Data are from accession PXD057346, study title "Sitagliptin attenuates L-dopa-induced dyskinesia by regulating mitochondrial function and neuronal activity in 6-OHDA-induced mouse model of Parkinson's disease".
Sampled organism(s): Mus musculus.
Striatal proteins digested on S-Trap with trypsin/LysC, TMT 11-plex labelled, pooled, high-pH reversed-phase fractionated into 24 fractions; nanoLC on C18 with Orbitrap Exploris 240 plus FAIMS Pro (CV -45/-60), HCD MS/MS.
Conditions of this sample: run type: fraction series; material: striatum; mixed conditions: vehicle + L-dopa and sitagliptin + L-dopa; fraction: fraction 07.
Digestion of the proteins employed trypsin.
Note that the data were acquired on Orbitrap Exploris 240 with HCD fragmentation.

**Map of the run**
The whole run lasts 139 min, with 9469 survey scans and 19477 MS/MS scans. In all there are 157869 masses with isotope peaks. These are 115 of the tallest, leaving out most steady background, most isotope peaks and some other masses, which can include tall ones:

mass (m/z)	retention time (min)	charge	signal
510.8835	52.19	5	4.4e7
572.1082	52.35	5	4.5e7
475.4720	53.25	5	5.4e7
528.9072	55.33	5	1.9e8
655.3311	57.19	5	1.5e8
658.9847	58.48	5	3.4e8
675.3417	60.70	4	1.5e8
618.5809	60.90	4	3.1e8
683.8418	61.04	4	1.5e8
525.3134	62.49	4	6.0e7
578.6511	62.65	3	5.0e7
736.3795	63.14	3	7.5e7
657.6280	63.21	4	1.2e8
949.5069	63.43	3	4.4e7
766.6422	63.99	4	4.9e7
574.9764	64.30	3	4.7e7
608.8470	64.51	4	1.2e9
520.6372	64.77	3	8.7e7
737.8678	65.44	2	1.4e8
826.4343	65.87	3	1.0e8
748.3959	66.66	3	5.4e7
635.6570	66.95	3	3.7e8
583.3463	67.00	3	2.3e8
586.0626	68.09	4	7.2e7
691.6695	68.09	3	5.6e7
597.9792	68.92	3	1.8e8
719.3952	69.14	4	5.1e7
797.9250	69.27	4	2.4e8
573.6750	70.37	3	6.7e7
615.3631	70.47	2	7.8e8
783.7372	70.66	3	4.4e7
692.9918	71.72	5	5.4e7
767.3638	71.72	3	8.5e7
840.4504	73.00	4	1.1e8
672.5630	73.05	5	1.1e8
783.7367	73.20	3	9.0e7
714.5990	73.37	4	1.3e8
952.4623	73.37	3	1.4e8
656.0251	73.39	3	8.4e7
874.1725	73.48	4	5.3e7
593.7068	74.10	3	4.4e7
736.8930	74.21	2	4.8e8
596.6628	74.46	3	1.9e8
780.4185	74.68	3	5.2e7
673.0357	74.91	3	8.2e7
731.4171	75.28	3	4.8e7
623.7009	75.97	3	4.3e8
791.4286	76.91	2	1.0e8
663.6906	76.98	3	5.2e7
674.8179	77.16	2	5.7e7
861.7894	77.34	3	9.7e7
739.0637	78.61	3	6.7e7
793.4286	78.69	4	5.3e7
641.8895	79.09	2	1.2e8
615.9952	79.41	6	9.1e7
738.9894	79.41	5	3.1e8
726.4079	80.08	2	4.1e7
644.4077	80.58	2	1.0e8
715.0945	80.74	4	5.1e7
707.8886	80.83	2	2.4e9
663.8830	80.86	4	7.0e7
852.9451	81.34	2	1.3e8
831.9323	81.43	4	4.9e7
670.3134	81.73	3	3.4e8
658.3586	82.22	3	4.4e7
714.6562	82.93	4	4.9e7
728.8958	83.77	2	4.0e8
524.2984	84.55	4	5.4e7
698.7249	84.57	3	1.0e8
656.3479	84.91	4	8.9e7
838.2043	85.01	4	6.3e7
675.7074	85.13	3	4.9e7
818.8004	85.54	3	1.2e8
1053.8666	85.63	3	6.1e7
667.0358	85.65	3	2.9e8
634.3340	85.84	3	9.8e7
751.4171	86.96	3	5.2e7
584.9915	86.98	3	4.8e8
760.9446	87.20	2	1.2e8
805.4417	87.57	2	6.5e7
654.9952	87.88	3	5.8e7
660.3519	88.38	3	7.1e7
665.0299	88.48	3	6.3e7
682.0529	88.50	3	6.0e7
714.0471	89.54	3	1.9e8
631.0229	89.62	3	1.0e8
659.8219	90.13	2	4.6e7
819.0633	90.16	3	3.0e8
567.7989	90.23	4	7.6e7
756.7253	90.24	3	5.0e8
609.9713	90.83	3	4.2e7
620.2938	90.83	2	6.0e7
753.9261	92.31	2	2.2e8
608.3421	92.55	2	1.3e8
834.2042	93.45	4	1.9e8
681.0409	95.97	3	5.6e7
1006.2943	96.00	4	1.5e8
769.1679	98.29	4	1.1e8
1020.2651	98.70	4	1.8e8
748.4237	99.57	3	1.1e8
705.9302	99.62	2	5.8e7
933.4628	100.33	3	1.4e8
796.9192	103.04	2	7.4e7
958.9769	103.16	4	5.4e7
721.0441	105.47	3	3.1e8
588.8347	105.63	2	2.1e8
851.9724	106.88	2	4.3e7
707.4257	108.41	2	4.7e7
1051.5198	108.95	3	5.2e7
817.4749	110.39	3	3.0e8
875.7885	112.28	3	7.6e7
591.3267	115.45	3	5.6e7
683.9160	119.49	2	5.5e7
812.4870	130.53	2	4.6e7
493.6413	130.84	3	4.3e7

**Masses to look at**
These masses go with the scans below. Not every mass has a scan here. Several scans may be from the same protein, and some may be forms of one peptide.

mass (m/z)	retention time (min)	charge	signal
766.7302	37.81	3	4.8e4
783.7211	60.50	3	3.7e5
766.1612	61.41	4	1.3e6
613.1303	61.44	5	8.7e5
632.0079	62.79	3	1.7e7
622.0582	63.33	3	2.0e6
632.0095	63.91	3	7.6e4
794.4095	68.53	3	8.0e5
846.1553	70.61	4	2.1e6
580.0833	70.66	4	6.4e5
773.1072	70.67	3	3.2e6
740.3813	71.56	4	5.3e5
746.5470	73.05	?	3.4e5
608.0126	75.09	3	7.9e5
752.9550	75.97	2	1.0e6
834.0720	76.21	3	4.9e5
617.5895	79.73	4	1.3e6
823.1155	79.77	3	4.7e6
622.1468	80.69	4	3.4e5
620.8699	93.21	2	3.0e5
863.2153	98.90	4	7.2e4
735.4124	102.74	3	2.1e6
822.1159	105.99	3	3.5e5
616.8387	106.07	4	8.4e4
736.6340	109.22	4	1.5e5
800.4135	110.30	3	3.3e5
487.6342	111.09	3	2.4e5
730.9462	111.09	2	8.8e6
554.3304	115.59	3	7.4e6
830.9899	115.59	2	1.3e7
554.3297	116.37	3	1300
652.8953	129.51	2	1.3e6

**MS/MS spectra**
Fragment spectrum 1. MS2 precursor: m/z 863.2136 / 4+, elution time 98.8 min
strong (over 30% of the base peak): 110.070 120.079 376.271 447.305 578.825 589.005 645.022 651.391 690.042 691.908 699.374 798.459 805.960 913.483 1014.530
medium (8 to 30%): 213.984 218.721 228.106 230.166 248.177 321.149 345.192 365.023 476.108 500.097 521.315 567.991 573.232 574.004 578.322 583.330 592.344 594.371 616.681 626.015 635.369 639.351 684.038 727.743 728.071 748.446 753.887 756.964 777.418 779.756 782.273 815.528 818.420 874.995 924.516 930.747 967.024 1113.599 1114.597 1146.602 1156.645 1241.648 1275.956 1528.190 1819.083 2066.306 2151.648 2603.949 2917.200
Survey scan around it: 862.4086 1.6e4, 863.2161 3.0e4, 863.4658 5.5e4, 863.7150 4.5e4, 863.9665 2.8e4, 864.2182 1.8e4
Likeliest peptide: [TMT6plex]-DLK[TMT6plex]PEN[Deamidated]LLIDHQGYIQVTDFGFAK[TMT6plex]
Estimated confidence: 99%
Source protein: cAMP-dependent protein kinase catalytic subunit beta (Prkacb, P68181)
Peaks accounted for: imm(H) (110.070) | imm(F) (120.079) | tag ion (230.166) | b1 (345.192) | y1 (376.271) | y2 (447.305) | b5++ (521.315) | b6++ (578.825) | b11+++ (583.330) | y3 (594.371) | b12+++ (626.015) | b7++ (635.369) | b13+++ (645.022) | y4 (651.391) | b8++ (691.908) | b14+++ (699.374) | b9++ (748.446) | b16+++ (779.756) | y5 (798.459) | b10++ (805.960) | b3 (815.528) | y6 (913.483) | b13++ (967.024) | y7 (1014.530) | y8 (1113.599) | y8 isotope (1114.597) | b6 (1156.645) | y9 (1241.648)

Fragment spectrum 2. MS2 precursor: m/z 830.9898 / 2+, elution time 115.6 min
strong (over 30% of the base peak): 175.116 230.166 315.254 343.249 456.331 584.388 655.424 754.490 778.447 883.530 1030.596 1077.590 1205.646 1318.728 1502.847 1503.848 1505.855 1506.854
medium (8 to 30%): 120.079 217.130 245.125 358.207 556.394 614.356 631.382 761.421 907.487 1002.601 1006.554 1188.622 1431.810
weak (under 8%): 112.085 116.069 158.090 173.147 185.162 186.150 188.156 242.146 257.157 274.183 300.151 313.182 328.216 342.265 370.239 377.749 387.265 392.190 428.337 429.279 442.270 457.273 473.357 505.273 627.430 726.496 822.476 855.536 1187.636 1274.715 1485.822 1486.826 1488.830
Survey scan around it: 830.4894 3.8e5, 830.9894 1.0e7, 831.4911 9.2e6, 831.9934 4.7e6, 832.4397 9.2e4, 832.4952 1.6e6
Likeliest peptide: [TMT6plex]-ILQAVEFPFLVR
Estimated confidence: 99%
Source protein: cAMP-dependent protein kinase catalytic subunit beta (Prkacb, P68181)
Peaks accounted for: imm(R-NH3) (112.085) | imm(F) (120.079) | y1-NH3 (158.090) | y1 (175.116) | internal-FP-CO (217.130) | tag ion (230.166) | internal-LQ (242.146) | internal-FP (245.125) | y2-NH3 (257.157) | y2 (274.183) | internal-AVE (300.151) | internal-LQA (313.182) | a1 (315.254) | b1 (343.249) | internal-PFL (358.207) | y3-NH3 (370.239) | y3 (387.265) | internal-FPF (392.190) | a2 (428.337) | b2 (456.331) | internal-PFLV (457.273) | internal-FPFL (505.273) | a3 (556.394) | b3 (584.388) | y5-NH3 (614.356) | a4 (627.430) | y5 (631.382) | b4 (655.424) | a5 (726.496) | b5 (754.490) | y6-NH3 (761.421) | y6 (778.447) | p-NH3++ (822.476) | a6 (855.536) | b6 (883.530) | y7 (907.487) | a7 (1002.601) | y8 (1006.554) | b7 (1030.596) | y9 (1077.590) | y10-H2O (1187.636) | y10-NH3 (1188.622) | y10 (1205.646) | b9 (1274.715) | y11 (1318.728)

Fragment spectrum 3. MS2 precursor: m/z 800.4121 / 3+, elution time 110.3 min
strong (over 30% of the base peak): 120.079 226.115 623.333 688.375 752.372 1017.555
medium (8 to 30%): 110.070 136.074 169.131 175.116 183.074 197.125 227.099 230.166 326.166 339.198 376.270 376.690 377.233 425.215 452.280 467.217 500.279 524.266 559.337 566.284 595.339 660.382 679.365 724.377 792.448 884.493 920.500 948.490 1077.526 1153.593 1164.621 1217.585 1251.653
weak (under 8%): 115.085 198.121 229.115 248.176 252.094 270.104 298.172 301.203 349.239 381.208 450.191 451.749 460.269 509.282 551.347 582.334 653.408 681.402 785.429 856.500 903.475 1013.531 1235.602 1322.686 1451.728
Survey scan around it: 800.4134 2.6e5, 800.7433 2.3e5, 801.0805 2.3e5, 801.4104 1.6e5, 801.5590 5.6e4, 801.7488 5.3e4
Likeliest peptide: [TMT6plex]-FM[Oxidation]VEPVEASFPQLLVYER
Estimated confidence: 99%
Source protein: Methyltransferase-like protein 22 (Mettl22, Q8R1C6)
Peaks accounted for: imm(F) (120.079) | imm(Y) (136.074) | internal-PV-CO (169.131) | y1 (175.116) | internal-PV (197.125) | internal-PQ-CO (198.121) | internal-PQ (226.115) | internal-EP (227.099) | internal-VE (229.115) | tag ion (230.166) | internal-VEP (326.166) | internal-PQL (339.198) | a1 (349.239) | b1 (377.233) | y3-NH3 (450.191) | y7-H2O++ (451.749) | internal-PQLL (452.280) | b2-CH4SO (460.269) | y3 (467.217) | y8-H2O++ (500.279) | y8++ (509.282) | b2 (524.266) | internal-PQLLV (551.347) | b3-CH4SO (559.337) | y4 (566.284) | a3 (595.339) | b3 (623.333) | y5 (679.365) | b4-CH4SO (688.375) | a4 (724.377) | b4 (752.372) | b5-CH4SO (785.429) | y6 (792.448) | b6-CH4SO (884.493) | y7-NH3 (903.475) | y7 (920.500) | b6 (948.490) | b7-CH4SO (1013.531) | y8 (1017.555) | b7 (1077.526) | y9 (1164.621) | b9-H2O (1217.585) | b9 (1235.602) | y10 (1251.653) | y11 (1322.686) | y12 (1451.728)

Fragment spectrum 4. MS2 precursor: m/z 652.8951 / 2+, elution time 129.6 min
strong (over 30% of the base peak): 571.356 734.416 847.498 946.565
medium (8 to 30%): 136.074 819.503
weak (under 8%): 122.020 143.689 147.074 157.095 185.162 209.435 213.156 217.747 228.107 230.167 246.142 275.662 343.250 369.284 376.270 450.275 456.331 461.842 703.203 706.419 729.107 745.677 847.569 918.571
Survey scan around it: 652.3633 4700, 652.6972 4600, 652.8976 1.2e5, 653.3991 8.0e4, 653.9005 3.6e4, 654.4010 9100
Likeliest peptide: [TMT6plex]-LLDYLVIVGA
Estimated confidence: 99%
Source protein: MAP kinase-activating death domain protein (Madd, Q80U28)
Peaks accounted for: imm(Y) (136.074) | y2 (147.074) | internal-VG (157.095) | internal-LV-CO (185.162) | internal-LV (213.156) | tag ion (230.167) | y3 (246.142) | b1 (343.250) | b2 (456.331) | b3 (571.356) | a4 (706.419) | b4 (734.416) | a5 (819.503) | b5 (847.498) | a6 (918.571) | b6 (946.565)

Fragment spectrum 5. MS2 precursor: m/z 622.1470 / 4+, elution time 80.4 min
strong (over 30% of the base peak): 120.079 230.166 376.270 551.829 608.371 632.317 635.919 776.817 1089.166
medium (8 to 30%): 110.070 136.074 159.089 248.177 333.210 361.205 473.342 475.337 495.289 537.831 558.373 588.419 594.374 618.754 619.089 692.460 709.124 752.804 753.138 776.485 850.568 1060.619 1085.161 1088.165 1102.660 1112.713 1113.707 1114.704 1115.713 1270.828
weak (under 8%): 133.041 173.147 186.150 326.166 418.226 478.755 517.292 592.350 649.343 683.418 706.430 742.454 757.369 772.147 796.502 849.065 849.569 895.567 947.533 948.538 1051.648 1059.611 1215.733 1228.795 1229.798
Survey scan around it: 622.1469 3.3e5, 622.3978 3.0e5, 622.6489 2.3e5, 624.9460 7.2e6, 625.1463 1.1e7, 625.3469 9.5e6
Likeliest peptide: [TMT6plex]-MGVDK[TMT6plex]IIPVEK[TMT6plex]LVK[TMT6plex]
Estimated confidence: 99%
Source protein: Microtubule-associated protein RP/EB family member 3 (Mapre3, Q6PER3)
Peaks accounted for: tag ion (230.166) | internal-PVE (326.166) | a1 (333.210) | b1 (361.205) | y1 (376.270) | b2 (418.226) | y4++ (473.342) | y2 (475.337) | b5++ (495.289) | b3 (517.292) | b6++ (551.829) | y3 (588.419) | b7++ (608.371) | y10+++ (618.754) | y10+++ isotope (619.089) | b4 (632.317) | y7++ (635.919) | internal-PVEK[TMT6plex] (683.418) | y8++ (692.460) | b9++ (706.430) | y13+++ (709.124) | internal-PVEK[TMT6plex]L (796.502) | internal-PVEK[TMT6plex]LV (895.567) | b6 (1102.660) | b7 (1215.733) | y7 (1270.828)

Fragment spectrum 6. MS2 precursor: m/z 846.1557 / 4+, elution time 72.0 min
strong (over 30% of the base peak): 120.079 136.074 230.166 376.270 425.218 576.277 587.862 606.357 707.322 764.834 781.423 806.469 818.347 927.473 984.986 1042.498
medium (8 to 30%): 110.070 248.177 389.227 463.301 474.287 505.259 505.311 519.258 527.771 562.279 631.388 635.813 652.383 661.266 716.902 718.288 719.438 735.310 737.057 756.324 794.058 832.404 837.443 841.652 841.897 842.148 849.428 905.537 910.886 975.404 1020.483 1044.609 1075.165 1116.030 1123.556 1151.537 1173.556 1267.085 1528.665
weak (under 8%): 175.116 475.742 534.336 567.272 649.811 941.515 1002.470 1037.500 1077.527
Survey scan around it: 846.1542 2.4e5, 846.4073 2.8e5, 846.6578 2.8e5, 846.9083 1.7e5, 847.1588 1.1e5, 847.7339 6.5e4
Likeliest peptide: [TMT6plex]-FRGSGDTSNFDDYEEEEIRVSITEK[TMT6plex]
Estimated confidence: 99%
Source protein: cAMP-dependent protein kinase catalytic subunit beta (Prkacb, P68181)
Peaks accounted for: imm(F) (120.079) | imm(Y) (136.074) | tag ion (230.166) | y1 (376.270) | b6++ (425.218) | b7++ (475.742) | y2 (505.311) | b8++ (519.258) | b9-H2O++ (567.272) | b9++ (576.277) | y8++ (587.862) | y3 (606.357) | b10++ (649.811) | y9++ (652.383) | b11++ (707.322) | y10++ (716.902) | y4 (719.438) | b12-NH3++ (756.324) | b12++ (764.834) | y11++ (781.423) | y5 (806.469) | b6-NH3 (832.404) | p-H2O++++ (841.652) | p-NH3++++ (841.897) | p-NH3++++ isotope (842.148) | b6 (849.428) | y6 (905.537) | b14++ (910.886) | y13++ (927.473) | b15++ (975.404) | y14++ (984.986) | y24+++ (1002.470) | b8-NH3 (1020.483) | b8 (1037.500) | y15++ (1042.498) | y7-NH3 (1044.609) | y16++ (1116.030) | a9 (1123.556) | b9 (1151.537) | y19++ (1267.085) | b12 (1528.665)

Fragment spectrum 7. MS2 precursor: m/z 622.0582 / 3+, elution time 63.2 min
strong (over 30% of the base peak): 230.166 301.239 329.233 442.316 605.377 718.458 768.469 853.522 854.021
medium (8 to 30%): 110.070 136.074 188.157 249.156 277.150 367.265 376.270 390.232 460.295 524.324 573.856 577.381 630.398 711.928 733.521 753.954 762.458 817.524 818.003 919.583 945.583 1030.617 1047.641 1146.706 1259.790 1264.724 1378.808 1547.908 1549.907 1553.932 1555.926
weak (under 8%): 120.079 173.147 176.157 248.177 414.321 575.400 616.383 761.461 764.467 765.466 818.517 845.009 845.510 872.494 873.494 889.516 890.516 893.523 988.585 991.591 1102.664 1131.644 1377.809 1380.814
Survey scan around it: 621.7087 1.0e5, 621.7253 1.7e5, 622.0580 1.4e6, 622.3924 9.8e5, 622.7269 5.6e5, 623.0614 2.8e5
Likeliest peptide: [TMT6plex]-VLYLVQGEK[TMT6plex]K[TMT6plex]
Estimated confidence: 99%
Source protein: Dynactin subunit 4 (Dctn4, Q8CBY8)
Peaks accounted for: imm(Y) (136.074) | tag ion (230.166) | internal-LY-CO (249.156) | internal-LY (277.150) | a1 (301.239) | b1 (329.233) | y2++ (367.265) | y1 (376.270) | internal-LYL (390.232) | a2 (414.321) | b2 (442.316) | y4++ (460.295) | y5++ (524.324) | y6++ (573.856) | a3 (577.381) | b3 (605.377) | p-NH3+++ (616.383) | y7++ (630.398) | y8++ (711.928) | b4 (718.458) | y2 (733.521) | y9++ (768.469) | b5 (817.524) | y4 (919.583) | b6 (945.583) | y5-NH3 (1030.617) | y5 (1047.641) | b8 (1131.644) | y6 (1146.706) | y7 (1259.790)

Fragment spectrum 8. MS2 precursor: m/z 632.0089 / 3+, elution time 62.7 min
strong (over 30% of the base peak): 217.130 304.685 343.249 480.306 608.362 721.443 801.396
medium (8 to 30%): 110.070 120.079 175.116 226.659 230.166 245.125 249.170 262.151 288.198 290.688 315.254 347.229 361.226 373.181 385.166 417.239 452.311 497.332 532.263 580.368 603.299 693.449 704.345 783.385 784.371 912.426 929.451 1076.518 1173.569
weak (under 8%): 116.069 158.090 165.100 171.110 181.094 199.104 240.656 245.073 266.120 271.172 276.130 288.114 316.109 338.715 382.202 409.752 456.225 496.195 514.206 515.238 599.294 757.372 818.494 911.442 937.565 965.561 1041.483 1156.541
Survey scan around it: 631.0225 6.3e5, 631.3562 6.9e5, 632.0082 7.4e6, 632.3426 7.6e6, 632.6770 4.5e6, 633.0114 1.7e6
Likeliest peptide: [TMT6plex]-LHQLPFQPTADELR
Estimated confidence: 99%
Source protein: Microtubule-associated serine/threonine-protein kinase 3 (Mast3, Q3U214)
Peaks accounted for: imm(H) (110.070) | imm(F) (120.079) | y1-NH3 (158.090) | internal-PT-CO (171.110) | y1 (175.116) | internal-PT-H2O (181.094) | internal-PT (199.104) | internal-PF-CO (217.130) | tag ion (230.166) | b2++ (240.656) | internal-DE (245.073) | internal-PF (245.125) | internal-HQ (266.120) | y2-NH3 (271.172) | internal-FQ (276.130) | internal-TAD (288.114) | y2 (288.198) | b3++ (304.685) | a1 (315.254) | internal-ADE (316.109) | b1 (343.249) | b4++ (361.226) | internal-PFQ (373.181) | internal-PTAD (385.166) | b5++ (409.752) | y3 (417.239) | a2 (452.311) | y8-H2O++ (456.225) | b2 (480.306) | internal-PTADE (514.206) | y4-NH3 (515.238) | y4 (532.263) | a3 (580.368) | y5 (603.299) | b3 (608.362) | a4 (693.449) | y6 (704.345) | b4 (721.443) | y7-H2O (783.385) | y7-NH3 (784.371) | y7 (801.396) | b5 (818.494) | y8-H2O (911.442) | y8-NH3 (912.426) | y8 (929.451) | a6 (937.565) | b6 (965.561) | y9 (1076.518) | y10-NH3 (1156.541) | y10 (1173.569)

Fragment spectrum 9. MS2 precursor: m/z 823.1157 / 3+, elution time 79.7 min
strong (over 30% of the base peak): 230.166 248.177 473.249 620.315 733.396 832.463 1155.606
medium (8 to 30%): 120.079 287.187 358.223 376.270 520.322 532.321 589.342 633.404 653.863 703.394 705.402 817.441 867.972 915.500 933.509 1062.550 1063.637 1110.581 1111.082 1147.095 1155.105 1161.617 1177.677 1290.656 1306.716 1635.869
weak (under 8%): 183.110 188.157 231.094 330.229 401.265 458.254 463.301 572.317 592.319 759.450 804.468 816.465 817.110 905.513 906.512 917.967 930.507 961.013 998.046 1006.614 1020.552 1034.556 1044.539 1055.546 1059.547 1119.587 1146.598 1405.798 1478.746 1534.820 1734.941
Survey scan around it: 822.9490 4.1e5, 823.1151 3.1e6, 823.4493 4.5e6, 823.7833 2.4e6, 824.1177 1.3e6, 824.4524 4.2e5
Likeliest peptide: [TMT6plex]-ENVVVYRLITC[Carbamidomethyl]GTVEEK[TMT6plex]
Estimated confidence: 90%
Source protein: DNA excision repair protein ERCC-6-like (Ercc6l, Q8BHK9)
Peaks accounted for: tag ion (230.166) | y1 (376.270) | b2 (473.249) | b3 (572.317) | y5-H2O (816.465) | p-H2O+++ (817.110) | b12++ (817.441) | b13++ (867.972) | a6 (905.513) | b6-H2O (915.500) | b6 (933.509) | y15++ (998.046) | y11 (1534.820)

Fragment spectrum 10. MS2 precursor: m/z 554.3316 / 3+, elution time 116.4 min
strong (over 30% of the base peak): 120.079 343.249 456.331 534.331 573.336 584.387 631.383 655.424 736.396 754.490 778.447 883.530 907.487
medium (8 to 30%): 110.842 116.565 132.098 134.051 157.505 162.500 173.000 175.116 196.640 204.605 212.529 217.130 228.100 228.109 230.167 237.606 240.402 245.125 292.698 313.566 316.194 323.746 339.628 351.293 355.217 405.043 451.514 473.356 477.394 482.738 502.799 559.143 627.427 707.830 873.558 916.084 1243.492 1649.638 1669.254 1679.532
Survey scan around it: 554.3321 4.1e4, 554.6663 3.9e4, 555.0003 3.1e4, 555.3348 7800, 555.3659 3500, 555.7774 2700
Same neutral mass as scan 2, in a different charge state. Recurring here: scan 2's b3, b4, b5, b6, y1, y5, y6 and y7.
Likeliest peptide: [TMT6plex]-ILQAVEFPFLVR
Estimated confidence: 99%
Source protein: cAMP-dependent protein kinase catalytic subunit beta (Prkacb, P68181)
Peaks accounted for: imm(F) (120.079) | y1 (175.116) | internal-FP-CO (217.130) | tag ion (230.167) | internal-FP (245.125) | y5++ (316.194) | b1 (343.249) | b2 (456.331) | y4 (534.331) | b3 (584.387) | a4 (627.427) | y5 (631.383) | b4 (655.424) | b5 (754.490) | y6 (778.447) | b6 (883.530) | y7 (907.487)

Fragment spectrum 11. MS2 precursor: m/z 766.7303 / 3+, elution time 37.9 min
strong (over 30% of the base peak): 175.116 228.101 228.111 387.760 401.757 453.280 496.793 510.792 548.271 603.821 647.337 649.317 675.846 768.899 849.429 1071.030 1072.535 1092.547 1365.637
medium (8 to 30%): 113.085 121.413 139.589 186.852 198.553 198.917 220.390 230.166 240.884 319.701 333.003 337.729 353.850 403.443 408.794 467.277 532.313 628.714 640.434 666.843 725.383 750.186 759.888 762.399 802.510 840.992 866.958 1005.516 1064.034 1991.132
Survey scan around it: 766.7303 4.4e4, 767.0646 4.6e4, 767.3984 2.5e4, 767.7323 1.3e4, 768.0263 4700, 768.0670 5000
Likeliest peptide: [TMT6plex]-K[TMT6plex]SQMSADSGVSLTSASQR
Estimated confidence: 99%
Source protein: MAP kinase-activating death domain protein (Madd, Q80U28)
Peaks accounted for: y1 (175.116) | tag ion (230.166) | b2++ (337.729) | b3++ (401.757) | b4++ (467.277) | b5++ (510.792) | y5 (548.271) | b7++ (603.821) | b8++ (647.337) | y6 (649.317) | b9-H2O++ (666.843) | b9++ (675.846) | b10++ (725.383) | b11-H2O++ (759.888) | y7 (762.399) | b11++ (768.899) | b3 (802.510) | y8 (849.429) | b13-H2O++ (866.958) | y10 (1005.516) | y11 (1092.547) | y14 (1365.637)

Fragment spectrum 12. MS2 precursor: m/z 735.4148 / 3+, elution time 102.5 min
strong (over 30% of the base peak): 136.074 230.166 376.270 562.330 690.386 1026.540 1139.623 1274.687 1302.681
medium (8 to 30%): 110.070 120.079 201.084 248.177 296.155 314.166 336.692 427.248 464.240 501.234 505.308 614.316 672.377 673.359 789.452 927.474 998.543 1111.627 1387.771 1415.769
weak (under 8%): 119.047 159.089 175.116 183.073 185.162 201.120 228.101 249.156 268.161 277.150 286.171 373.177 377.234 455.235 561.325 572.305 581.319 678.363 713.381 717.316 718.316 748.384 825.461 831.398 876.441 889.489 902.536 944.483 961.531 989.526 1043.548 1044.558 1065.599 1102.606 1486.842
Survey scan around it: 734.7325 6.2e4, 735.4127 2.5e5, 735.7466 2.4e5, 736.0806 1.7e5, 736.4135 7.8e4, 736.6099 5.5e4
Likeliest peptide: [Acetyl]-ASLLQSERVLYLVQGEK[TMT6plex]
Estimated confidence: 99%
Source protein: Dynactin subunit 4 (Dctn4, Q8CBY8)
Peaks accounted for: imm(Y) (136.074) | b2-H2O (183.073) | b2 (201.084) | internal-SL (201.120) | tag ion (230.166) | internal-LY-CO (249.156) | internal-LY (277.150) | a3 (286.171) | b3-H2O (296.155) | b3 (314.166) | y4-H2O++ (336.692) | internal-SER (373.177) | y1 (376.270) | b4 (427.248) | b8-H2O++ (455.235) | b8++ (464.240) | internal-QSER (501.234) | y2 (505.308) | y3 (562.330) | y4-H2O (672.377) | y4-NH3 (673.359) | y4 (690.386) | y5 (789.452) | y12++ (825.461) | y13++ (889.489) | y6 (902.536) | b8 (927.474) | a9 (998.543) | b9 (1026.540) | y7 (1065.599) | p++ (1102.606) | a10 (1111.627) | b10 (1139.623) | a11 (1274.687) | b11 (1302.681) | a12 (1387.771) | b12 (1415.769)

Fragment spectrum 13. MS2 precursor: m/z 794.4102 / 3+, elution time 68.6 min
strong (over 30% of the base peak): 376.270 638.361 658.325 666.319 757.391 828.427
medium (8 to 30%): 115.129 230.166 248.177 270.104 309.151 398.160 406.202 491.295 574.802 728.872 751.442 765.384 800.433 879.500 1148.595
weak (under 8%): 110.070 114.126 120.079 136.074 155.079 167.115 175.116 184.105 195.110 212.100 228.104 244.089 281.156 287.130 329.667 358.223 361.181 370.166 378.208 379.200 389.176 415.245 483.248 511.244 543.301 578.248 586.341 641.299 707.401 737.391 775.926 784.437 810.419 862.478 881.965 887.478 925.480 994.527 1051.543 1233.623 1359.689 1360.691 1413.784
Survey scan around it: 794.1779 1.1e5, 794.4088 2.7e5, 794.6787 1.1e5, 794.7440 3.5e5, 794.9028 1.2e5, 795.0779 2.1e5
Likeliest peptide: [TMT6plex]-QGQDVAPPPNPGDQIFN[Deamidated]K[TMT6plex]
Estimated confidence: 99%
Source protein: Microtubule-associated protein RP/EB family member 3 (Mapre3, Q6PER3)
Peaks accounted for: imm(F) (120.079) | internal-PG (155.079) | internal-PP-CO (167.115) | internal-PN-CO (184.105) | internal-PP (195.110) | internal-PN (212.100) | tag ion (230.166) | internal-QD (244.089) | internal-PGD (270.104) | internal-PPN (309.151) | b1 (358.223) | y1 (376.270) | internal-PGDQ (398.160) | internal-PPPN (406.202) | b2 (415.245) | y2 (491.295) | internal-PGDQI (511.244) | b3 (543.301) | y8++ (574.802) | internal-PPNPGD (578.248) | y3 (638.361) | b4-NH3 (641.299) | b4 (658.325) | y11++ (728.872) | y4 (751.442) | b5 (757.391) | a6 (800.433) | b6-H2O (810.419) | b6 (828.427) | y5-NH3 (862.478) | y5 (879.500) | b7 (925.480) | y6 (994.527) | y7 (1051.543) | y8 (1148.595) | b10 (1233.623) | y10 (1359.689) | y10 isotope (1360.691)

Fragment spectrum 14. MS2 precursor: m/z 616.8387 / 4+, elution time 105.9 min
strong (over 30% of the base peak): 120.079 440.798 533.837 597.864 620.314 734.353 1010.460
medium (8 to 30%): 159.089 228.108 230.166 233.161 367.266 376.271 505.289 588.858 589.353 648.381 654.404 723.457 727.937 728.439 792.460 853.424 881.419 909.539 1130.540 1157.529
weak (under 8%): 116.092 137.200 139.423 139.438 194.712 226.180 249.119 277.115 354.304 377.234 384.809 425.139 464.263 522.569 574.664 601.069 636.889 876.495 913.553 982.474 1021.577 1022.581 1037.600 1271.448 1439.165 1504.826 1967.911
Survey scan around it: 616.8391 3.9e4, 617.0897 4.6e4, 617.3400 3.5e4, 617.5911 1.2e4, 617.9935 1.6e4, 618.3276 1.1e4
Likeliest peptide: [TMT6plex]-FQDNFEFIQWFK[TMT6plex]K[TMT6plex]
Estimated confidence: 99%
Source protein: Microtubule-associated protein RP/EB family member 3 (Mapre3, Q6PER3)
Peaks accounted for: imm(F) (120.079) | imm(W) (159.089) | tag ion (230.166) | internal-FE-CO (249.119) | internal-FE (277.115) | y2++ (367.266) | y1 (376.271) | b1 (377.234) | y3++ (440.798) | b2 (505.289) | y4++ (533.837) | y5-NH3++ (589.353) | y5++ (597.864) | b3 (620.314) | y6++ (654.404) | y7++ (727.937) | y7++ isotope (728.439) | b4 (734.353) | y8++ (792.460) | a5 (853.424) | b5 (881.419) | a6 (982.474) | b6 (1010.460) | b7 (1157.529)

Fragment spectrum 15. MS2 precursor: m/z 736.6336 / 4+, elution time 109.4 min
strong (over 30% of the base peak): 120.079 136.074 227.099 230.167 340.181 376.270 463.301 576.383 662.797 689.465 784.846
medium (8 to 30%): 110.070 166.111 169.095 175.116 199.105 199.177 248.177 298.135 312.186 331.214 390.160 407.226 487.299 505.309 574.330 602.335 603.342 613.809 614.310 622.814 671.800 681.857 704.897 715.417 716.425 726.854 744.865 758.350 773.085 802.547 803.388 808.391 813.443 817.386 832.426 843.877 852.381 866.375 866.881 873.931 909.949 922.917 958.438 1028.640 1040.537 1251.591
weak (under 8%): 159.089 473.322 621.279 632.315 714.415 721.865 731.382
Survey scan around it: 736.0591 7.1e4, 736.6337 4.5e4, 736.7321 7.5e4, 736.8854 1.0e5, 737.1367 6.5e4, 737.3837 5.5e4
Likeliest peptide: [TMT6plex]-GRTWT[Phospho]LC[Carbamidomethyl]GTPEYLAPEIILSK[TMT6plex]
Estimated confidence: 75%
Alternative assignments: [TMT6plex]-GRT[Phospho]WTLC[Carbamidomethyl]GTPEYLAPEIILSK[TMT6plex] (20%)
Same sequence; the site is what is uncertain.
Source protein: cAMP-dependent protein kinase catalytic subunit beta (Prkacb, P68181) (or a close relative)
Peaks accounted for, assuming the first: imm(Y) (136.074) | imm(W) (159.089) | internal-AP (169.095) | internal-TP (199.105) | internal-PE (227.099) | tag ion (230.167) | internal-APE (298.135) | internal-PEI (340.181) | y1 (376.270) | internal-PEY (390.160) | b5-H3PO4++ (407.226) | y2 (463.301) | y3 (576.383) | b8++ (621.279) | b9-H3PO4++ (622.814) | b9-H2O++ (662.797) | b9++ (671.800) | y4 (689.465) | b11++ (784.846) | y5 (802.547) | b5-H3PO4 (813.443) | b12-H3PO4++ (817.386) | b12++ (866.375) | b12++ isotope (866.881) | b13-H3PO4++ (873.931) | b13++ (922.917) | b14++ (958.438) | y7 (1028.640)

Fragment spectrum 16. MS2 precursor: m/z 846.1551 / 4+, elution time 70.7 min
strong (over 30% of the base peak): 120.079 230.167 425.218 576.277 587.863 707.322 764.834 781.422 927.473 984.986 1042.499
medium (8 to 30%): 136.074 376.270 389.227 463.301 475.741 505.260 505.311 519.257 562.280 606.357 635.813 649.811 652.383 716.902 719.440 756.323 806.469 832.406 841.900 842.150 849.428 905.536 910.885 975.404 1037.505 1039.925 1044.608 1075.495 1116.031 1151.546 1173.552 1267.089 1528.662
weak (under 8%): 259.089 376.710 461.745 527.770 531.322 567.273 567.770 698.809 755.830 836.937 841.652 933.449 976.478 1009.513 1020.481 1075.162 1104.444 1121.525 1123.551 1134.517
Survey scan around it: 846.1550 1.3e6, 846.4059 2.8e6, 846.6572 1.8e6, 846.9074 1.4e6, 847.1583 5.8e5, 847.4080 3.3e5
Same precursor as scan 6. The peaks in common include that scan's y9++, y10++, y11++, y13++, y14++, y15++, y16++ and y19++.
Likeliest peptide: [TMT6plex]-FRGSGDTSNFDDYEEEEIRVSITEK[TMT6plex]
Estimated confidence: 99%
Source protein: cAMP-dependent protein kinase catalytic subunit beta (Prkacb, P68181)
Peaks accounted for: imm(F) (120.079) | imm(Y) (136.074) | tag ion (230.167) | internal-EE (259.089) | y1 (376.270) | b6++ (425.218) | b7++ (475.741) | y2 (505.311) | b8++ (519.257) | y7++ (531.322) | b9-H2O++ (567.273) | b9-H2O++ isotope (567.770) | b9++ (576.277) | y8++ (587.863) | y3 (606.357) | b10++ (649.811) | y9++ (652.383) | b11-NH3++ (698.809) | b11++ (707.322) | y10++ (716.902) | y4 (719.440) | b12-H2O++ (755.830) | b12-NH3++ (756.323) | b12++ (764.834) | y11++ (781.422) | y5 (806.469) | b6-NH3 (832.406) | y12-H2O++ (836.937) | p-H2O++++ (841.652) | p-NH3++++ (841.900) | p-NH3++++ isotope (842.150) | b6 (849.428) | y6 (905.536) | b14++ (910.885) | y13++ (927.473) | b7-NH3 (933.449) | b15++ (975.404) | y14-NH3++ (976.478) | y14++ (984.986) | a8 (1009.513) | b8-NH3 (1020.481) | b8 (1037.505) | b16++ (1039.925) | y15++ (1042.499) | y7-NH3 (1044.608) | b17++ (1104.444) | y16++ (1116.031) | a9 (1123.551) | b9-NH3 (1134.517) | b9 (1151.546) | y19++ (1267.089) | b12 (1528.662)

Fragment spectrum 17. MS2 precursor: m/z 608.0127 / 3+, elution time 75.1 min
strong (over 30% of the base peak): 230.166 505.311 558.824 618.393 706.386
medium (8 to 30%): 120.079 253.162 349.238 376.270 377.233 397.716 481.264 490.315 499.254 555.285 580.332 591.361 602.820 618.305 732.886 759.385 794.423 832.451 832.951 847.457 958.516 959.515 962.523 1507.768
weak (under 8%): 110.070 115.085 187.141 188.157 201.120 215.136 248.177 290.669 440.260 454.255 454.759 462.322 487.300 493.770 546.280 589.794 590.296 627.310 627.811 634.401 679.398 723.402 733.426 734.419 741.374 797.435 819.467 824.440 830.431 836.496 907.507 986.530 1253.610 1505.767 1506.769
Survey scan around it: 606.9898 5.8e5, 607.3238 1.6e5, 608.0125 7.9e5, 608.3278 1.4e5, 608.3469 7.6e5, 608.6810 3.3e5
Likeliest peptide: [TMT6plex]-FLTDLRNDIEK[TMT6plex]
Estimated confidence: 99%
Source protein: SEC24 homolog D, COPII coat complex component (Sec24d, Q6NXL1)
Peaks accounted for: imm(F) (120.079) | internal-LT-CO (187.141) | internal-LT (215.136) | tag ion (230.166) | y2++ (253.162) | a1 (349.238) | y1 (376.270) | b1 (377.233) | a2 (462.322) | y2-H2O (487.300) | b2 (490.315) | y6-NH3++ (493.770) | internal-DLRN (499.254) | y2 (505.311) | y7++ (558.824) | b3 (591.361) | b8++ (602.820) | y3 (618.393) | b4 (706.386) | y10++ (723.402) | b5 (819.467) | y5-NH3 (830.431) | y5 (847.457) | y6-NH3 (986.530)

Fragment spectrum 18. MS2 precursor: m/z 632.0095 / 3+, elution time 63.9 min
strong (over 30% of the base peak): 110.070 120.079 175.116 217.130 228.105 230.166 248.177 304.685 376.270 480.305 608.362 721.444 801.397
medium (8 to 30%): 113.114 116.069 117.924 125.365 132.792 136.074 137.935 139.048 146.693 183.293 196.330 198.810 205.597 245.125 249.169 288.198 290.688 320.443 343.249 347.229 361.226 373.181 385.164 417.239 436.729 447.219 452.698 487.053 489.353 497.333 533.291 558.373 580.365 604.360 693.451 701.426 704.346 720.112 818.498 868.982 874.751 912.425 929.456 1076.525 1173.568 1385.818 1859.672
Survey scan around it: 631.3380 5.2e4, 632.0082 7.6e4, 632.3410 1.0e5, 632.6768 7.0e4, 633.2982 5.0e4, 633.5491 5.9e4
Same precursor as scan 8. The peaks in common include that scan's y1, y2, y3, y6, y7, y8, y9 and y10.
Likeliest peptide: [TMT6plex]-LHQLPFQPTADELR
Estimated confidence: 99%
Source protein: Microtubule-associated serine/threonine-protein kinase 3 (Mast3, Q3U214)
Peaks accounted for: imm(H) (110.070) | imm(F) (120.079) | y1 (175.116) | internal-PF-CO (217.130) | tag ion (230.166) | internal-PF (245.125) | y2 (288.198) | b3++ (304.685) | b1 (343.249) | b4++ (361.226) | internal-PFQ (373.181) | internal-PTAD (385.164) | y3 (417.239) | b2 (480.305) | a3 (580.365) | b3 (608.362) | a4 (693.451) | y6 (704.346) | b4 (721.444) | y7 (801.397) | b5 (818.498) | y8-NH3 (912.425) | y8 (929.456) | y9 (1076.525) | y10 (1173.568)

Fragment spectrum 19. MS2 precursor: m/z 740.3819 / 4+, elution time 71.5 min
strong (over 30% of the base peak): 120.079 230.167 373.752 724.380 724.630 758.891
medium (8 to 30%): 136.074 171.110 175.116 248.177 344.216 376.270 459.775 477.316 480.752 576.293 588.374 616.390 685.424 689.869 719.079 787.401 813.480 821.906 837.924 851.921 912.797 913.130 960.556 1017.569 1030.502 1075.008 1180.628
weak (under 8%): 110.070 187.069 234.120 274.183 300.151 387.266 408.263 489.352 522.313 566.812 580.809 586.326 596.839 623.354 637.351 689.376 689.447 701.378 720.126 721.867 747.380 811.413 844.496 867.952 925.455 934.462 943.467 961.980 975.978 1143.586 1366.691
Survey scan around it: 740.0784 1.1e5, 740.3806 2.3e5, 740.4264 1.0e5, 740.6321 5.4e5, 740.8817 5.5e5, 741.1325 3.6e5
Likeliest peptide: [TMT6plex]-C[Carbamidomethyl]SVIRDSLLQDGEFTM[Oxidation]DLRTK[TMT6plex]
Estimated confidence: 99%
Source protein: Profilin-1 (Pfn1, P62962)
Peaks accounted for: imm(F) (120.079) | tag ion (230.167) | y4++ (373.752) | y1 (376.270) | y2 (477.316) | b6++ (480.752) | b3 (576.293) | b8++ (580.809) | y3-NH3 (616.390) | b9++ (637.351) | b4 (689.376) | y10-CH4SO++ (689.869) | b10++ (701.378) | y10++ (721.867) | p-CH4SO++++ (724.380) | p-CH4SO++++ isotope (724.630) | b11++ (758.891) | b12++ (787.401) | y5-NH3 (844.496) | b13++ (851.921) | b14++ (925.455) | b6-NH3 (943.467) | b15++ (975.978) | b7-NH3 (1030.502) | b8-NH3 (1143.586)

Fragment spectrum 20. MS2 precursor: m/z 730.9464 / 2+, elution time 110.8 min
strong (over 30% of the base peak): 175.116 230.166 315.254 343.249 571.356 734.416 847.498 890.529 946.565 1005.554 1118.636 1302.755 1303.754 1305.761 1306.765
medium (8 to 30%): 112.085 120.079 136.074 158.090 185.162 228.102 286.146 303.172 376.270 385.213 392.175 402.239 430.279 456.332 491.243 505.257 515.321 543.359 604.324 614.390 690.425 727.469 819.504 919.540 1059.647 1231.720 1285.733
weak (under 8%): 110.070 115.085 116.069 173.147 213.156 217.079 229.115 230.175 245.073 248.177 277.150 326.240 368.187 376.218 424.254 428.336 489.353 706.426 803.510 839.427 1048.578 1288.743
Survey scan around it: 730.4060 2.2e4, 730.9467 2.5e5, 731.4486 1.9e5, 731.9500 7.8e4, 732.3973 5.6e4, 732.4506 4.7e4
Against scan 4, the neutral mass is about 156.10 Da heavier. Recurring here: that scan's b1, b2, b3, b4, b5 and b6. Moved by the same mass: that scan's y2 to 303.172 (y3 here), y3 to 402.239 (y4 here).
Likeliest peptide: [TMT6plex]-LLDYLVIVGAR
Estimated confidence: 99%
Source protein: MAP kinase-activating death domain protein (Madd, Q80U28)
Peaks accounted for: imm(R-NH3) (112.085) | imm(Y) (136.074) | y1-NH3 (158.090) | y1 (175.116) | internal-LV-CO (185.162) | internal-LV (213.156) | internal-LD (229.115) | tag ion (230.166) | internal-YL (277.150) | y3-NH3 (286.146) | y3 (303.172) | a1 (315.254) | internal-LVI (326.240) | b1 (343.249) | internal-YLV (376.218) | y4-NH3 (385.213) | internal-LDY (392.175) | y4 (402.239) | a2 (428.336) | b2 (456.332) | internal-DYLV (491.243) | internal-LDYL (505.257) | y5 (515.321) | a3 (543.359) | b3 (571.356) | y6 (614.390) | a4 (706.426) | y7 (727.469) | b4 (734.416) | a5 (819.504) | b5 (847.498) | y8 (890.529) | b6 (946.565) | y9 (1005.554) | b7 (1059.647) | y10 (1118.636)

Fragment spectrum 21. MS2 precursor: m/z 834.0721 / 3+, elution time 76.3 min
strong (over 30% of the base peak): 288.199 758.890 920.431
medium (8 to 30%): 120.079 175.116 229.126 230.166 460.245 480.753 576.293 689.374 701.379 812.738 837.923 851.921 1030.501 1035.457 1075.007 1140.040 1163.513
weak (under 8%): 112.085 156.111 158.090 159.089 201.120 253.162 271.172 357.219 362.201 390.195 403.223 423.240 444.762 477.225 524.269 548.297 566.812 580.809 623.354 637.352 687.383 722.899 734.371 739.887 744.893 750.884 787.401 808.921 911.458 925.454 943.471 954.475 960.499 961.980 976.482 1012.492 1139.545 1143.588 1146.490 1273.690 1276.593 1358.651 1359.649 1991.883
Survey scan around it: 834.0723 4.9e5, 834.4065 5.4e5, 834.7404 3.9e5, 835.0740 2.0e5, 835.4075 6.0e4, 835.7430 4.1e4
Relative to scan 19, this peptide measures about 458.30 Da lighter. Shared peaks include scan 19's b6++, b8++, b9++, b10++, b11++, b12++, b13++ and b14++.
Likeliest peptide: [TMT6plex]-C[Carbamidomethyl]SVIRDSLLQDGEFTM[Oxidation]DLR
Estimated confidence: 99%
Source protein: Profilin-1 (Pfn1, P62962)
Peaks accounted for: imm(R-NH3) (112.085) | imm(F) (120.079) | y1-NH3 (158.090) | y1 (175.116) | internal-SL (201.120) | tag ion (230.166) | y2-NH3 (271.172) | y2 (288.199) | a1 (362.201) | b1 (390.195) | y3 (403.223) | b5++ (423.240) | b2 (477.225) | b6++ (480.753) | b7++ (524.269) | a3 (548.297) | b3 (576.293) | b8++ (580.809) | b9++ (637.352) | b4 (689.374) | b10++ (701.379) | y6-CH4SO (734.371) | b11++ (758.890) | b12++ (787.401) | p-CH4SO+++ (812.738) | b13++ (851.921) | y8-CH4SO (920.431) | b14++ (925.454) | b6-NH3 (943.471) | b6 (960.499) | y17++ (1012.492) | b7-NH3 (1030.501) | y9-CH4SO (1035.457) | b8-NH3 (1143.588) | y10-CH4SO (1163.513) | b9 (1273.690) | y11-CH4SO (1276.593)

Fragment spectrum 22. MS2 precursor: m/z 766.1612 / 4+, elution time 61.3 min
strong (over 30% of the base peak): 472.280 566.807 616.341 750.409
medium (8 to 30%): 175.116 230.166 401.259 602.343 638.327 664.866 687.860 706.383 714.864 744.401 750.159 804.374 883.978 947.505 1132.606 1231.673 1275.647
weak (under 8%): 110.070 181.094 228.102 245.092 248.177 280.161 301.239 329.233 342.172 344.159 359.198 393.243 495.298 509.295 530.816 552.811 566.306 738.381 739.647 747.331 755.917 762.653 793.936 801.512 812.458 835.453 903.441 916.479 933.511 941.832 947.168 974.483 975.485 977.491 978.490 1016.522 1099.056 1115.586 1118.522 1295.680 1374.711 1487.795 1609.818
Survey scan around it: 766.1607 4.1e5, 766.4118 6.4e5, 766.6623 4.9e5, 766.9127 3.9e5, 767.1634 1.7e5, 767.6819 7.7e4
Likeliest peptide: [TMT6plex]-VK[TMT6plex]DSEDVPM[Oxidation]VLVGNK[TMT6plex]C[Carbamidomethyl]DLPSR
Estimated confidence: 99%
Source protein: GTPase KRas (Kras, P32883)
Peaks accounted for: y1 (175.116) | tag ion (230.166) | internal-PM[Oxidation] (245.092) | a1 (301.239) | b1 (329.233) | y3-NH3 (342.172) | internal-VPM[Oxidation] (344.159) | y3 (359.198) | b3++ (401.259) | y4 (472.280) | b5++ (509.295) | b6++ (566.807) | b7++ (616.341) | y9++ (638.327) | b8++ (664.866) | y10++ (687.860) | b9++ (738.381) | y11++ (744.401) | y6 (747.331) | p-CH4SO++++ (750.159) | p-CH4SO++++ isotope (750.409) | y12++ (793.936) | b3 (801.512) | b11-H2O++ (835.453) | b6-NH3 (1115.586) | b6 (1132.606) | b7 (1231.673) | y9 (1275.647) | b17++ (1295.680) | y10 (1374.711) | y11 (1487.795)

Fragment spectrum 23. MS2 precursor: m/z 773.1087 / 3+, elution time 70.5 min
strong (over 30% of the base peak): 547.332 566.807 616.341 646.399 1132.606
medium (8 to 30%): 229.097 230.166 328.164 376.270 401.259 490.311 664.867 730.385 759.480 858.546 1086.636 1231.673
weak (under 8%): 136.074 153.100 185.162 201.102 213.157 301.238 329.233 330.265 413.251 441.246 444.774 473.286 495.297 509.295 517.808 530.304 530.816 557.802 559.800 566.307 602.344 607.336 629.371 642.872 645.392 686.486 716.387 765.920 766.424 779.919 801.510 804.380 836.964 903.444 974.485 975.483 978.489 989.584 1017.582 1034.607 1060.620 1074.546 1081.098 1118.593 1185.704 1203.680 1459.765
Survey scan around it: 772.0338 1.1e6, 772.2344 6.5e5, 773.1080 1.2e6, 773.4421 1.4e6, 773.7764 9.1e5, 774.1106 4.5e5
Relative to scan 22, this peptide measures about 744.31 Da lighter. Recurring here: scan 22's b3, b3++, b5++, b6, b6++, b7, b7++ and b8++.
Likeliest peptide: [TMT6plex]-VK[TMT6plex]DSEDVPMVLVGNK[TMT6plex]
Estimated confidence: 99%
Source protein: GTPase KRas (Kras, P32883)
Peaks accounted for: internal-VL-CO (185.162) | internal-PM-CO (201.102) | internal-VL (213.157) | internal-PM (229.097) | tag ion (230.166) | a1 (301.238) | internal-VPM (328.164) | b1 (329.233) | y1 (376.270) | b3++ (401.259) | internal-PMVL (441.246) | b4++ (444.774) | y2-NH3 (473.286) | y2 (490.311) | y7++ (495.297) | b5++ (509.295) | y3-NH3 (530.304) | y3 (547.332) | b6-H2O++ (557.802) | b6++ (566.807) | b7-H2O++ (607.336) | b7++ (616.341) | y4-NH3 (629.371) | y4 (646.399) | b8++ (664.867) | b2 (686.486) | b9++ (730.385) | y5 (759.480) | b10++ (779.919) | b3 (801.510) | y6 (858.546) | y7 (989.584) | b5 (1017.582) | y8 (1086.636) | b6 (1132.606) | y9 (1185.704) | a7 (1203.680) | b7 (1231.673) | b9 (1459.765)

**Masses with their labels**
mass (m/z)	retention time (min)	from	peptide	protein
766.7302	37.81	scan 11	[TMT6plex]-K[TMT6plex]SQMSADSGVSLTSASQR	Madd
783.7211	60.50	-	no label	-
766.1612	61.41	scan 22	[TMT6plex]-VK[TMT6plex]DSEDVPM[Oxidation]VLVGNK[TMT6plex]C[Carbamidomethyl]DLPSR	Kras
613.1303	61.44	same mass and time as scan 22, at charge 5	[TMT6plex]-VK[TMT6plex]DSEDVPM[Oxidation]VLVGNK[TMT6plex]C[Carbamidomethyl]DLPSR	Kras
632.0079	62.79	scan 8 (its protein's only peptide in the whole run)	[TMT6plex]-LHQLPFQPTADELR	Mast3 (rests on one peptide)
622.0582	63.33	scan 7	[TMT6plex]-VLYLVQGEK[TMT6plex]K[TMT6plex]	Dctn4
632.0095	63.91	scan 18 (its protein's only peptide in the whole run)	[TMT6plex]-LHQLPFQPTADELR	Mast3 (rests on one peptide)
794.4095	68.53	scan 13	[TMT6plex]-QGQDVAPPPNPGDQIFN[Deamidated]K[TMT6plex]	Mapre3
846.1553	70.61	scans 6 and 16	[TMT6plex]-FRGSGDTSNFDDYEEEEIRVSITEK[TMT6plex]	Prkacb
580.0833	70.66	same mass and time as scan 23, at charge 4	[TMT6plex]-VK[TMT6plex]DSEDVPMVLVGNK[TMT6plex]	Kras
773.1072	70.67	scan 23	[TMT6plex]-VK[TMT6plex]DSEDVPMVLVGNK[TMT6plex]	Kras
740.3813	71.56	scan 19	[TMT6plex]-C[Carbamidomethyl]SVIRDSLLQDGEFTM[Oxidation]DLRTK[TMT6plex]	Pfn1
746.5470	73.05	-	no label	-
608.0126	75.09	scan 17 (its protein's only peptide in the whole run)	[TMT6plex]-FLTDLRNDIEK[TMT6plex]	Sec24d (rests on one peptide)
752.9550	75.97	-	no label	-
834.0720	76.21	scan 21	[TMT6plex]-C[Carbamidomethyl]SVIRDSLLQDGEFTM[Oxidation]DLR	Pfn1
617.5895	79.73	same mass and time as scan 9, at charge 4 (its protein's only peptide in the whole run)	[TMT6plex]-ENVVVYRLITC[Carbamidomethyl]GTVEEK[TMT6plex]	Ercc6l (rests on one peptide)
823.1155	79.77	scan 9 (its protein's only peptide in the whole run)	[TMT6plex]-ENVVVYRLITC[Carbamidomethyl]GTVEEK[TMT6plex]	Ercc6l (rests on one peptide)
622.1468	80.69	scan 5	[TMT6plex]-MGVDK[TMT6plex]IIPVEK[TMT6plex]LVK[TMT6plex]	Mapre3
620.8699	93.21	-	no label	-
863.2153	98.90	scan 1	[TMT6plex]-DLK[TMT6plex]PEN[Deamidated]LLIDHQGYIQVTDFGFAK[TMT6plex]	Prkacb
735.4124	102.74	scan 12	[Acetyl]-ASLLQSERVLYLVQGEK[TMT6plex]	Dctn4
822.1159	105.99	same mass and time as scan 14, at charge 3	[TMT6plex]-FQDNFEFIQWFK[TMT6plex]K[TMT6plex]	Mapre3
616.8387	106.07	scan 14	[TMT6plex]-FQDNFEFIQWFK[TMT6plex]K[TMT6plex]	Mapre3
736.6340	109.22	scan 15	[TMT6plex]-GRTWT[Phospho]LC[Carbamidomethyl]GTPEYLAPEIILSK[TMT6plex] (site uncertain)	Prkacb (or a close relative)
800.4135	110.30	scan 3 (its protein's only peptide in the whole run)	[TMT6plex]-FM[Oxidation]VEPVEASFPQLLVYER	Mettl22 (rests on one peptide)
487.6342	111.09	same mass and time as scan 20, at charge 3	[TMT6plex]-LLDYLVIVGAR	Madd
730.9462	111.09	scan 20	[TMT6plex]-LLDYLVIVGAR	Madd
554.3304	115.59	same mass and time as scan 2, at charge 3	[TMT6plex]-ILQAVEFPFLVR	Prkacb
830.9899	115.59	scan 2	[TMT6plex]-ILQAVEFPFLVR	Prkacb
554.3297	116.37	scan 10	[TMT6plex]-ILQAVEFPFLVR	Prkacb
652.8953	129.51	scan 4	[TMT6plex]-LLDYLVIVGA	Madd

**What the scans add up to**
- Scans 1, 2, 6, 10, 15 and 16: 4 peptides of cAMP-dependent protein kinase catalytic subunit beta (Prkacb, P68181). These scans cover residues 95-106, 167-190, 194-214 and 319-343 of its 351 residues. 1 of the peptides could also come from a close relative.
- Scans 4, 11 and 20: 3 peptides of MAP kinase-activating death domain protein (Madd, Q80U28). These scans cover residues 10-20 and 1155-1172 of its 1577 residues.
- Scans 5, 13 and 14: 3 peptides of Microtubule-associated protein RP/EB family member 3 (Mapre3, Q6PER3). These scans cover residues 85-98, 101-113 and 131-148 of its 281 residues.
- Scans 7 and 12: 2 peptides of Dynactin subunit 4 (Dctn4, Q8CBY8). These scans cover residues 2-19 of its 467 residues.
- Scans 19 and 21: 2 peptides of Profilin-1 (Pfn1, P62962). These scans cover residues 71-91 of its 140 residues.
- Scans 22 and 23: 2 peptides of GTPase KRas (Kras, P32883). These scans cover residues 103-123 of its 189 residues.